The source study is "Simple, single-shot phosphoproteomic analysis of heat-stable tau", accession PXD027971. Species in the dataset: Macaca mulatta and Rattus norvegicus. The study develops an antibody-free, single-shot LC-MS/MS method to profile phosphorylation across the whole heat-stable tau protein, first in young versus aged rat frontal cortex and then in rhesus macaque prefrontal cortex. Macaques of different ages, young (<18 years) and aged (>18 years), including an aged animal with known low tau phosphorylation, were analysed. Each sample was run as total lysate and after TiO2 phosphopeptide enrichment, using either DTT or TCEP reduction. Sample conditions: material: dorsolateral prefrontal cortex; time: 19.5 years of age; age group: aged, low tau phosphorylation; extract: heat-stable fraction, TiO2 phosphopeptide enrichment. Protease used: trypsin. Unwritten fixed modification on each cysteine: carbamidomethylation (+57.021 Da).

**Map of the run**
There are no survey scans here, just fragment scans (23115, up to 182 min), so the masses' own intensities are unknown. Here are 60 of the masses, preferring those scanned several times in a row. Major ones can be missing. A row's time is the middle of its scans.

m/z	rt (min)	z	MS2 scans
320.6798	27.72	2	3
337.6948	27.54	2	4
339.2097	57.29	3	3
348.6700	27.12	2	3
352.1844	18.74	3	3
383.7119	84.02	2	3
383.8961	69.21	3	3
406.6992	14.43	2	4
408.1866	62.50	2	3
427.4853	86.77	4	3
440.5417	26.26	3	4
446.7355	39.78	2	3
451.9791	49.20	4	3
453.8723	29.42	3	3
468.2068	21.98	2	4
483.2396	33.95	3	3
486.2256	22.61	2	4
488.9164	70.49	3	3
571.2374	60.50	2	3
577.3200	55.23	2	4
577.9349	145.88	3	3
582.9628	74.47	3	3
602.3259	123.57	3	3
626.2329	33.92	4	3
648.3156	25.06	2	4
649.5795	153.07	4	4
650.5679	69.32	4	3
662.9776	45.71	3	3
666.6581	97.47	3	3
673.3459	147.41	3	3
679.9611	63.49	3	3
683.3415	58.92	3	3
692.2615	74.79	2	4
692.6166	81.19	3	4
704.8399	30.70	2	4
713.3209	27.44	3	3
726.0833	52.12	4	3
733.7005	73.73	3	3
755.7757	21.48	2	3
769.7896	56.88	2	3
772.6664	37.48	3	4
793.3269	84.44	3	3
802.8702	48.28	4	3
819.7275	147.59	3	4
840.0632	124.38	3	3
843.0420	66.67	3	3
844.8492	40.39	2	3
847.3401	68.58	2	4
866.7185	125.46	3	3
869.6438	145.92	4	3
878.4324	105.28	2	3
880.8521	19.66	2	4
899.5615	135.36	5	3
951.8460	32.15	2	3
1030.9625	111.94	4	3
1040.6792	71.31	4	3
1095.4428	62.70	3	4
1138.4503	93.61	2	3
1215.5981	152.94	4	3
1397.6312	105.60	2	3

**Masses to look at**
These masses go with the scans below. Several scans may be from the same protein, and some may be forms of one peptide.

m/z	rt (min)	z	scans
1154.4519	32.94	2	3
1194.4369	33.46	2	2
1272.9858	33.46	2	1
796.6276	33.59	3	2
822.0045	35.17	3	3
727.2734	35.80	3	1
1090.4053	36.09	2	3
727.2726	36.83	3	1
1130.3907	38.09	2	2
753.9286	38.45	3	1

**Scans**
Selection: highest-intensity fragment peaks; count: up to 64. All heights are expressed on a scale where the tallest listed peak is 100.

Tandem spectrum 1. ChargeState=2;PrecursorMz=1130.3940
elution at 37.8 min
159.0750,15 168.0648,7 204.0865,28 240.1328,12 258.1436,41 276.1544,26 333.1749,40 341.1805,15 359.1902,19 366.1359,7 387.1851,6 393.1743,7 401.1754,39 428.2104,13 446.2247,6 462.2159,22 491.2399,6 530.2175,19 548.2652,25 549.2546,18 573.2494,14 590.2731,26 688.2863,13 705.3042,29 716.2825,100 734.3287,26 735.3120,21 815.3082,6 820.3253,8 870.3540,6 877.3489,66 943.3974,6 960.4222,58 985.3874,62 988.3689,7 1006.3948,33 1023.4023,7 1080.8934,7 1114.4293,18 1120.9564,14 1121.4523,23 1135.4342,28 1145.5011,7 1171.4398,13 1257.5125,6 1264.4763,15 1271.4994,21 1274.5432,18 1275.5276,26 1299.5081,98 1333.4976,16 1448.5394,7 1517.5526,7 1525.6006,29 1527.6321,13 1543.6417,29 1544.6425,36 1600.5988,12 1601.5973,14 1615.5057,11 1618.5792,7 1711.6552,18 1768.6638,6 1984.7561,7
Marked peaks:
276.15: y2+ +EK
333.17: y3+ +G
462.22: y4+ +E
590.27: y5+ +Q
705.30: y6+ +D
820.33: y7+ +D
877.35: y8+ +G
1006.39: y9+ +E
1135.43: y10+ +E
1264.48: y11+ +E
159.08: b2+ +TG
258.14: b3+ +V
359.19: b4+ +T
446.22: b5+ +S
573.25: y5-NH3+
988.37: y9-H2O+
1333.50: y12-H3PO4+
1448.54: y13-H3PO4+
1615.51: y14-H3PO4+
240.13: b3-H2O+
341.18: b4-H2O+
428.21: b5-H2O+
Peptide candidates:
- TGVTSTS[+79.9663]DS[+79.9663]EEEGDDQEGEK, 80%
- TGVTST[+79.9663]SDS[+79.9663]EEEGDDQEGEK, 15%
These differ only in where the modification sits.
Further peaks fit a co-eluting peptide: REDEGEPGDEGQPEGEGSQEK, 2+, precursor 1129.96. Ions: b3+ 401.18, y4+ 491.24, b4+ 530.22, y5+ 548.27, b6+ 716.28, y7+ 734.33, b8+ 870.35, y9+ 960.42, b9+ 985.39, b10+ 1114.43, y11+ 1145.50, b11+ 1171.44, y12+ 1274.54, b12+ 1299.51, b14+ 1525.60, y15+ 1543.64, b16+ 1711.66

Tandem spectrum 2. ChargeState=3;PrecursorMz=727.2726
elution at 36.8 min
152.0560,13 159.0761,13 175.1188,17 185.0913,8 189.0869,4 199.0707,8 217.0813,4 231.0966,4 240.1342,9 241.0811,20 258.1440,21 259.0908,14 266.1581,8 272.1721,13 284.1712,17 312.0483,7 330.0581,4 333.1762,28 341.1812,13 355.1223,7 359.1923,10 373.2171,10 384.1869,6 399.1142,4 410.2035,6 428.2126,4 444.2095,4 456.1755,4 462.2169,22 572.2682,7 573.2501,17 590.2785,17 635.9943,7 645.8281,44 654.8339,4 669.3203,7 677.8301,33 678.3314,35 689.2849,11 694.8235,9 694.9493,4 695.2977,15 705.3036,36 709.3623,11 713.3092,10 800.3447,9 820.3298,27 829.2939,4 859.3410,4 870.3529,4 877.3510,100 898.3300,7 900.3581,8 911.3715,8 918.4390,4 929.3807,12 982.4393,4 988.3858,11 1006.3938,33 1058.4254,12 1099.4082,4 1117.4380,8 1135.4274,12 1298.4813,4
Marked peaks:
333.18: y3+ +GEK
462.22: y4+ +E
590.28: y5+ +Q
705.30: y6+ +D
820.33: y7+ +D
877.35: y8+ +G
1006.39: y9+ +E
1135.43: y10+ +E
159.08: b2+ +TG
258.14: b3+ +V
359.19: b4+ +T
829.29: b8+
444.21: y4-H2O+
572.27: y5-H2O+
573.25: y5-NH3+
859.34: y8-H2O+
988.39: y9-H2O+
240.13: b3-H2O+
341.18: b4-H2O+
428.21: b5-H2O+
189.09: internal-TS
199.07: internal-SE-H2O
217.08: internal-SE
231.10: internal-EE-CO
241.08: internal-EE-H2O
259.09: internal-EE
Peptide candidates:
- TGVTSTS[+79.9663]DSEEEGDDQEGEK, 50%
- TGVTS[+79.9663]TSDSEEEGDDQEGEK, 25%
- TGVTST[+79.9663]SDSEEEGDDQEGEK, 20%
These differ only in where the modification sits.

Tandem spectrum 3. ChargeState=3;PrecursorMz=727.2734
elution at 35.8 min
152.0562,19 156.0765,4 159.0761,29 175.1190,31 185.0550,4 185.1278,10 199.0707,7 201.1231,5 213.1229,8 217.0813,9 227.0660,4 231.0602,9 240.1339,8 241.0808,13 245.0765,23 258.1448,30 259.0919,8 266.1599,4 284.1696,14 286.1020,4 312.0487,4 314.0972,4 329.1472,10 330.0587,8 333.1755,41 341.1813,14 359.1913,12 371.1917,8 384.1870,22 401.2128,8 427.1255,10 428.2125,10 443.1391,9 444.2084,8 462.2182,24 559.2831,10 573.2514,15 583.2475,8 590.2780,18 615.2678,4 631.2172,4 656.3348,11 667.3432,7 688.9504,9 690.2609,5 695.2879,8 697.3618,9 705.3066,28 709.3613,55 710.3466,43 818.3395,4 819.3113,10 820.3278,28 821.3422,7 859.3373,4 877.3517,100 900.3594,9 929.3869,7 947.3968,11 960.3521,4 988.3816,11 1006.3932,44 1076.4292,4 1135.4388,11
Marked peaks:
333.18: y3+ +GEK
462.22: y4+ +E
590.28: y5+ +Q
705.31: y6+ +D
820.33: y7+ +D
877.35: y8+ +G
1006.39: y9+ +E
1135.44: y10+ +E
159.08: b2+ +TG
258.14: b3+ +V
359.19: b4+ +T
444.21: y4-H2O+
573.25: y5-NH3+
859.34: y8-H2O+
988.38: y9-H2O+
240.13: b3-H2O+
341.18: b4-H2O+
428.21: b5-H2O+
947.40: b10-H3PO4+
1076.43: b11-H3PO4+
199.07: internal-SE-H2O
201.12: internal-VT
217.08: internal-SE
231.06: internal-DD
241.08: internal-EE-H2O
259.09: internal-EE
Peptide candidates:
- TGVTSTS[+79.9663]DSEEEGDDQEGEK, 40%
- TGVTSTSDS[+79.9663]EEEGDDQEGEK, 30%
- TGVTS[+79.9663]TSDSEEEGDDQEGEK, 10%
- TGVTST[+79.9663]SDSEEEGDDQEGEK, 10%
These differ only in where the modification sits.

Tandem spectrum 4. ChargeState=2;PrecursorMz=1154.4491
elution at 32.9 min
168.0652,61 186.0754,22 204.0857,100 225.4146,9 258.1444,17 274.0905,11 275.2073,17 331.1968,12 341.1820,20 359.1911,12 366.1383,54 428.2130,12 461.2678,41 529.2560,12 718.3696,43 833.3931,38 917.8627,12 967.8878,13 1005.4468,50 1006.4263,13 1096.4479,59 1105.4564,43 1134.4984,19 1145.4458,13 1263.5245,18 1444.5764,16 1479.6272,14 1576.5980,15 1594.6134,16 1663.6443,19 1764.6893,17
Marked peaks:
275.21: y2+ +KK
461.27: y4+ +GE
718.37: y6+ +QE
833.39: y7+ +D
1005.45: y9+ +GD
1134.50: y10+ +E
1263.52: y11+ +E
1479.63: y13+ +SE
1594.61: y14+ +D
258.14: b3+ +TGV
359.19: b4+ +T
1576.60: y14-H2O+
1663.64: y15-H3PO4+
1764.69: y16-H3PO4+
341.18: b4-H2O+
428.21: b5-H2O+
529.26: b6-H2O+
331.20: a4+
1105.46: precursor-H3PO4++
1145.45: precursor-H2O++
Peptide candidates:
- TGVTSTS[+79.9663]DSEEEGDDQEGEKK, 65%
- TGVTSTSDS[+79.9663]EEEGDDQEGEKK, 20%
- TGVTS[+79.9663]TSDSEEEGDDQEGEKK, 5%
- TGVTST[+79.9663]SDSEEEGDDQEGEKK, 5%
These differ only in where the modification sits.

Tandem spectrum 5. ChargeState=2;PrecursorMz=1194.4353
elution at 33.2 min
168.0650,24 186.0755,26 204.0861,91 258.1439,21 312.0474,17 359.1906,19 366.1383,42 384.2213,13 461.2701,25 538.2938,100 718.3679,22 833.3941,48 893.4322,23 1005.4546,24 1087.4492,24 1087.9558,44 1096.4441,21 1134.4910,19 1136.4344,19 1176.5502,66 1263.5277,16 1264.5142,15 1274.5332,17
Marked peaks:
461.27: y4+
718.37: y6+ +QE
833.39: y7+ +D
1005.45: y9+ +GD
1134.49: y10+ +E
1263.53: y11+ +E
258.14: b3+ +TGV
359.19: b4+ +T
Peptide candidates:
- TGVTS[+79.9663]TS[+79.9663]DSEEEGDDQEGEKK, 20%
- TGVTSTS[+79.9663]DS[+79.9663]EEEGDDQEGEKK, 15%
- TGVTS[+79.9663]TSDS[+79.9663]EEEGDDQEGEKK, 15%
- TGVTST[+79.9663]S[+79.9663]DSEEEGDDQEGEKK, 15%
These differ only in where the modification sits.

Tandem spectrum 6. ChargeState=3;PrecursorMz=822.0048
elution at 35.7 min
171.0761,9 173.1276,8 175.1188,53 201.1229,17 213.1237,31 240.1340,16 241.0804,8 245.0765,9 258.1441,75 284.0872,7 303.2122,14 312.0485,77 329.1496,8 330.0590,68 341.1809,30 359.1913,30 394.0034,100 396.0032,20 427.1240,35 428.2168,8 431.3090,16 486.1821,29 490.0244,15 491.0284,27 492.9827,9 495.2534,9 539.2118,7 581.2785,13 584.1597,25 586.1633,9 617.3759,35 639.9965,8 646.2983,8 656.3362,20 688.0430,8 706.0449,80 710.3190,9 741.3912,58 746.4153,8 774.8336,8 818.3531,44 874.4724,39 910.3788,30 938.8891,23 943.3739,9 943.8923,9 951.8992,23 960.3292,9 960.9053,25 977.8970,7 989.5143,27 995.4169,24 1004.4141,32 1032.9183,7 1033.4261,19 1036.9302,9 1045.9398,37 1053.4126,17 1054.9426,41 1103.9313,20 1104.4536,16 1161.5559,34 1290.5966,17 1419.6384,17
Marked peaks:
175.12: y1+ +R
303.21: y2+ +K
431.31: y3+ +K
617.38: y5+ +GE
746.42: y6+ +E
874.47: y7+ +Q
989.51: y8+ +D
495.25: y8++
1161.56: y10+ +GD
581.28: y10++
1290.60: y11+ +E
1419.64: y12+ +E
710.32: y12++
774.83: y13++ +E
818.35: y14++ +S
1053.41: y18++
1103.93: y19++ +T
258.14: b3+ +TGV
359.19: b4+ +T
910.38: y16-H3PO4++
960.91: y17-H3PO4++
1004.41: y18-H3PO4++
1054.94: y19-H3PO4++
240.13: b3-H2O+
341.18: b4-H2O+
428.22: b5-H2O+
173.13: internal-VT-CO
201.12: internal-VT
Peptide candidates:
- TGVTSTS[+79.9663]DSEEEGDDQEGEKKR, 95%

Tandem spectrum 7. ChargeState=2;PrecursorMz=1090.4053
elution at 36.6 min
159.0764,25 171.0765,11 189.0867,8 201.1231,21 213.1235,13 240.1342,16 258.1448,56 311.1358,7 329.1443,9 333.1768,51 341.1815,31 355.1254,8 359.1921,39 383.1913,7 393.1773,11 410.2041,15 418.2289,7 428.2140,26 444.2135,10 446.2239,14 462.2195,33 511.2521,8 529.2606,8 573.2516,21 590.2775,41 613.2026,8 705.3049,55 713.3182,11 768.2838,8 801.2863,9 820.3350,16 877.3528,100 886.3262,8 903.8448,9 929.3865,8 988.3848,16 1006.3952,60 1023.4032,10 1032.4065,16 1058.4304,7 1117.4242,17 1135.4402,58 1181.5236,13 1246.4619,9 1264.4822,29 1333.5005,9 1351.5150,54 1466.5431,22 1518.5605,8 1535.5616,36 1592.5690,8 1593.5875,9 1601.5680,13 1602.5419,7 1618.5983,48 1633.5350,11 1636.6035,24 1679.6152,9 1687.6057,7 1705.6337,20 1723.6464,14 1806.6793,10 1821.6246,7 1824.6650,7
Relative to scan 6, this peptide measures about 284.20 Da lighter. The peaks in common include that scan's b3+ and b4+. Moved by the same mass: scan 6's y5+ to 333.18 (y3+ here), y6+ to 462.22 (y4+ here), y7+ to 590.28 (y5+ here), y8+ to 705.30 (y6+ here), y10+ to 877.35 (y8+ here).
Marked peaks:
333.18: y3+ +GEK
462.22: y4+ +E
590.28: y5+ +Q
705.30: y6+ +D
820.34: y7+ +D
877.35: y8+ +G
1006.40: y9+ +E
1135.44: y10+ +E
1264.48: y11+ +E
1351.52: y12+ +S
1466.54: y13+ +D
1633.54: y14+ +S[+79.9663]
1821.62: y16+ +ST
159.08: b2+ +TG
258.14: b3+ +V
359.19: b4+ +T
446.22: b5+ +S
444.21: y4-H2O+
573.25: y5-NH3+
988.38: y9-H2O+
1117.42: y10-H2O+
1246.46: y11-H2O+
1333.50: y12-H2O+
1535.56: y14-H3PO4+
768.28: y14-H3PO4++
1636.60: y15-H3PO4+
1723.65: y16-H3PO4+
240.13: b3-H2O+
341.18: b4-H2O+
428.21: b5-H2O+
529.26: b6-H2O+
1806.68: b18-H3PO4+
418.23: a5+
171.08: internal-TS-H2O
189.09: internal-TS
201.12: internal-VT
Peptide candidates:
- TGVTSTS[+79.9663]DSEEEGDDQEGEK, 98%

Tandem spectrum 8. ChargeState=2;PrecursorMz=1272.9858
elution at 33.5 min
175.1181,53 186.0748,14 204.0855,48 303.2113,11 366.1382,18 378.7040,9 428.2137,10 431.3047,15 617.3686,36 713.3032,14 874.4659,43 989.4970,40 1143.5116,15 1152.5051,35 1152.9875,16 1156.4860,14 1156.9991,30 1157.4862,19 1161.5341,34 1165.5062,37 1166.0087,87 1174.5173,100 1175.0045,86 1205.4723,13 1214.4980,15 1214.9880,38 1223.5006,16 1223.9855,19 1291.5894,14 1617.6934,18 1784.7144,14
Marked peaks:
175.12: y1+ +R
303.21: y2+ +K
431.30: y3+ +K
617.37: y5+ +GE
874.47: y7+ +QE
989.50: y8+ +D
1161.53: y10+ +GD
1617.69: y14-H3PO4+
428.21: b5-H3PO4+
1223.50: precursor-H3PO4++
Peptide candidates:
- TGVTS[+79.9663]TSDS[+79.9663]EEEGDDQEGEKKR selected as M+1, 25%
- TGVTSTS[+79.9663]DS[+79.9663]EEEGDDQEGEKKR selected as M+1, 20%
- TGVT[+79.9663]STSDS[+79.9663]EEEGDDQEGEKKR selected as M+1, 10%
- TGVTST[+79.9663]SDS[+79.9663]EEEGDDQEGEKKR selected as M+1, 10%
These differ only in where the modification sits.

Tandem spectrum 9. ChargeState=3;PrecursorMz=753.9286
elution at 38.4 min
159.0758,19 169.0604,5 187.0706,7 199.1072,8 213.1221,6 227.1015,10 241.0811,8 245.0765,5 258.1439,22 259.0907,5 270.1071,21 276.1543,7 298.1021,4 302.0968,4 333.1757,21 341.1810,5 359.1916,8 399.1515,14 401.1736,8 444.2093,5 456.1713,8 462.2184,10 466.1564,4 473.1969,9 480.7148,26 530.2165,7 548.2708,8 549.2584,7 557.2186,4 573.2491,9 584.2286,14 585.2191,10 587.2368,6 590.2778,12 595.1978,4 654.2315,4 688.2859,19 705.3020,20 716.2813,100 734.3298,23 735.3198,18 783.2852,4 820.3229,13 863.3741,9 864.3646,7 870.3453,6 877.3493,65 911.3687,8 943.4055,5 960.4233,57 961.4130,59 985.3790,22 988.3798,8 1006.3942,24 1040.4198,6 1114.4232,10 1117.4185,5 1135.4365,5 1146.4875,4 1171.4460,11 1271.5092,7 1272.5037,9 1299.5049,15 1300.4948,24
Marked peaks:
276.15: y2+ +EK
333.18: y3+ +G
462.22: y4+ +E
590.28: y5+ +Q
705.30: y6+ +D
820.32: y7+ +D
877.35: y8+ +G
1006.39: y9+ +E
1135.44: y10+ +E
159.08: b2+ +TG
258.14: b3+ +V
359.19: b4+ +T
444.21: y4-H2O+
573.25: y5-NH3+
988.38: y9-H2O+
1117.42: y10-H2O+
341.18: b4-H2O+
302.10: internal-EGD
Peptide candidates:
- TGVTSTS[+79.9663]DS[+79.9663]EEEGDDQEGEK, 25%
- TGVTS[+79.9663]TS[+79.9663]DSEEEGDDQEGEK, 20%
- TGVTST[+79.9663]S[+79.9663]DSEEEGDDQEGEK, 15%
- TGVTS[+79.9663]TSDS[+79.9663]EEEGDDQEGEK, 15%
These differ only in where the modification sits.

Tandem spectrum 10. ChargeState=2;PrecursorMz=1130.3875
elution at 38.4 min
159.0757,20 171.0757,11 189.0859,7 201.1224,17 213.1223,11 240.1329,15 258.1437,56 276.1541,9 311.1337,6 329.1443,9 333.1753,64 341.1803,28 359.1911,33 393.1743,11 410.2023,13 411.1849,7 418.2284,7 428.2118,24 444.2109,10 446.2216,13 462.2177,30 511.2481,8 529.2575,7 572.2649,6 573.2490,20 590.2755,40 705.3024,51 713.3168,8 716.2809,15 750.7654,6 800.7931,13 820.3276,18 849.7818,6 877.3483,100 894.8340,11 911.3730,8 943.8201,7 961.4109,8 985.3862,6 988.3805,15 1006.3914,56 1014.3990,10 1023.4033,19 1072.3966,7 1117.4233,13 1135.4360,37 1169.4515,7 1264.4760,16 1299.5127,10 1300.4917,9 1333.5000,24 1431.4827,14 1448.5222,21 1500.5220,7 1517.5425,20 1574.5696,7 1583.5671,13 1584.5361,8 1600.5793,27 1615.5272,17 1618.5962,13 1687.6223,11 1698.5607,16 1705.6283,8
Relative to scan 7, the neutral mass is about 79.96 Da heavier. Shared peaks include that scan's y4+, y5+, y6+, y7+, y8+, y9+, y10+ and y11+. Moved by the same mass: scan 7's y12+ to 1431.48.
Marked peaks:
276.15: y2+ +EK
333.18: y3+ +G
462.22: y4+ +E
590.28: y5+ +Q
705.30: y6+ +D
820.33: y7+ +D
877.35: y8+ +G
1006.39: y9+ +E
1135.44: y10+ +E
1264.48: y11+ +E
1431.48: y12+ +S[+79.9663]
159.08: b2+ +TG
258.14: b3+ +V
359.19: b4+ +T
446.22: b5+ +S
444.21: y4-H2O+
572.26: y5-H2O+
573.25: y5-NH3+
988.38: y9-H2O+
1117.42: y10-H2O+
1333.50: y12-H3PO4+
1448.52: y13-H3PO4+
1615.53: y14-H3PO4+
240.13: b3-H2O+
341.18: b4-H2O+
428.21: b5-H2O+
529.26: b6-H2O+
418.23: a5+
171.08: internal-TS-H2O
189.09: internal-TS
201.12: internal-VT
Peptide candidates:
- TGVTSTS[+79.9663]DS[+79.9663]EEEGDDQEGEK, 85%
- TGVTST[+79.9663]SDS[+79.9663]EEEGDDQEGEK, 10%
These differ only in where the modification sits.

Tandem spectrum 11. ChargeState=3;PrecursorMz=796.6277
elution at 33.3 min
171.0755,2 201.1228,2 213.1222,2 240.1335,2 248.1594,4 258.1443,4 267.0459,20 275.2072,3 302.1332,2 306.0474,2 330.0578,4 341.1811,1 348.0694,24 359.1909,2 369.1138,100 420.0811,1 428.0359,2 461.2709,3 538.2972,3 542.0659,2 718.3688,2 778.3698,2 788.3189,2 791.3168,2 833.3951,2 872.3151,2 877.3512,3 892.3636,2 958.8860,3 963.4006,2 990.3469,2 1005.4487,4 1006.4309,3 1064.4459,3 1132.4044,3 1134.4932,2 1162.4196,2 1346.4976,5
Compared with scan 10, the neutral mass is about 128.10 Da heavier. Recurring here: that scan's b3+ and b4+. Shifted by that mass: that scan's y3+ to 461.27 (y4+ here), y5+ to 718.37 (y6+ here), y6+ to 833.40 (y7+ here), y8+ to 1005.45 (y9+ here), y9+ to 1134.49 (y10+ here).
Marked peaks:
275.21: y2+ +KK
461.27: y4+ +GE
718.37: y6+ +QE
833.40: y7+ +D
1005.45: y9+ +GD
1134.49: y10+ +E
258.14: b3+ +TGV
359.19: b4+ +T
872.32: y15-H3PO4++
240.13: b3-H2O+
341.18: b4-H2O+
Peptide candidates:
- TGVTSTS[+79.9663]DS[+79.9663]EEEGDDQEGEKK, 70%
- TGVTS[+79.9663]TS[+79.9663]DSEEEGDDQEGEKK, 5%
These differ only in where the modification sits.

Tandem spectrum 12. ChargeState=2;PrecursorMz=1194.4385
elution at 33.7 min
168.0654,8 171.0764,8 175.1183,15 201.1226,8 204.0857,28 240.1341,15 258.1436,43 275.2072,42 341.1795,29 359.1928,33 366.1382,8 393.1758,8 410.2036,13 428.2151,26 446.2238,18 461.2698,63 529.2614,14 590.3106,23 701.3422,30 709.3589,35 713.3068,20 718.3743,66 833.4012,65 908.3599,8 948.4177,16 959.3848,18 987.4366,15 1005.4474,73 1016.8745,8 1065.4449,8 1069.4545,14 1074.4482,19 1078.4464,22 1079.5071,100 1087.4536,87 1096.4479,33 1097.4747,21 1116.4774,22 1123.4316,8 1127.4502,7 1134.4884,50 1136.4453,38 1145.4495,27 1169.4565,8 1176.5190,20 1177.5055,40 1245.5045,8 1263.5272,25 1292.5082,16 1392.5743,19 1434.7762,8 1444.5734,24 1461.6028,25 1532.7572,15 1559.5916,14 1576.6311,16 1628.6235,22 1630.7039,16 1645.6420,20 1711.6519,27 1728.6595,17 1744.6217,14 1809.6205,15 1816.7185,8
Marked peaks:
275.21: y2+ +KK
461.27: y4+ +GE
590.31: y5+ +E
718.37: y6+ +Q
833.40: y7+ +D
948.42: y8+ +D
1005.45: y9+ +G
1134.49: y10+ +E
1263.53: y11+ +E
1392.57: y12+ +E
1559.59: y13+ +S[+79.9663]
258.14: b3+ +TGV
359.19: b4+ +T
446.22: b5+ +S
701.34: y6-NH3+
987.44: y9-H2O+
1116.48: y10-H2O+
1245.50: y11-H2O+
1461.60: y13-H3PO4+
1576.63: y14-H3PO4+
1744.62: y15-NH3+
1016.87: y18-H3PO4++
240.13: b3-H2O+
341.18: b4-H2O+
428.22: b5-H2O+
529.26: b6-H3PO4+
1145.45: precursor-H3PO4++
201.12: internal-VT
Peptide candidates:
- TGVTST[+79.9663]SDS[+79.9663]EEEGDDQEGEKK, 40%
- TGVTSTS[+79.9663]DS[+79.9663]EEEGDDQEGEKK, 40%
- TGVTS[+79.9663]TSDS[+79.9663]EEEGDDQEGEKK, 15%
These differ only in where the modification sits.

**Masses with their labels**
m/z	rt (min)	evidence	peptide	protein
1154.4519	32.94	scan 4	TGVTSTS[+79.9663]DSEEEGDDQEGEKK (site uncertain)	PSIP1
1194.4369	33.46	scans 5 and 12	TGVTST[+79.9663]SDS[+79.9663]EEEGDDQEGEKK (site uncertain)	PSIP1
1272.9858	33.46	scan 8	TGVTS[+79.9663]TSDS[+79.9663]EEEGDDQEGEKKR selected as M+1 (only a guess)	PSIP1, if the peptide is right
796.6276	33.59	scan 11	TGVTSTS[+79.9663]DS[+79.9663]EEEGDDQEGEKK (uncertain)	PSIP1, if the peptide is right
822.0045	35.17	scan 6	TGVTSTS[+79.9663]DSEEEGDDQEGEKKR	PSIP1
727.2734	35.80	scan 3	TGVTSTS[+79.9663]DSEEEGDDQEGEK (site uncertain)	PSIP1
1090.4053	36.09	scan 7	TGVTSTS[+79.9663]DSEEEGDDQEGEK	PSIP1
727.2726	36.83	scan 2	TGVTSTS[+79.9663]DSEEEGDDQEGEK (site uncertain)	PSIP1
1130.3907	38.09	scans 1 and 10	TGVTSTS[+79.9663]DS[+79.9663]EEEGDDQEGEK (site uncertain)	PSIP1
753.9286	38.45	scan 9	TGVTSTS[+79.9663]DS[+79.9663]EEEGDDQEGEK (only a guess)	PSIP1, if the peptide is right

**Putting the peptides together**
- Scans 1, 2, 3, 4, 6, 7, 10 and 12: 3 peptides of PC4 and SFRS1-interacting protein (PSIP1, F6W6Z6). These scans cover residues 267-288 of its 533 residues. Scans 5, 8, 9 and 11 may belong here too.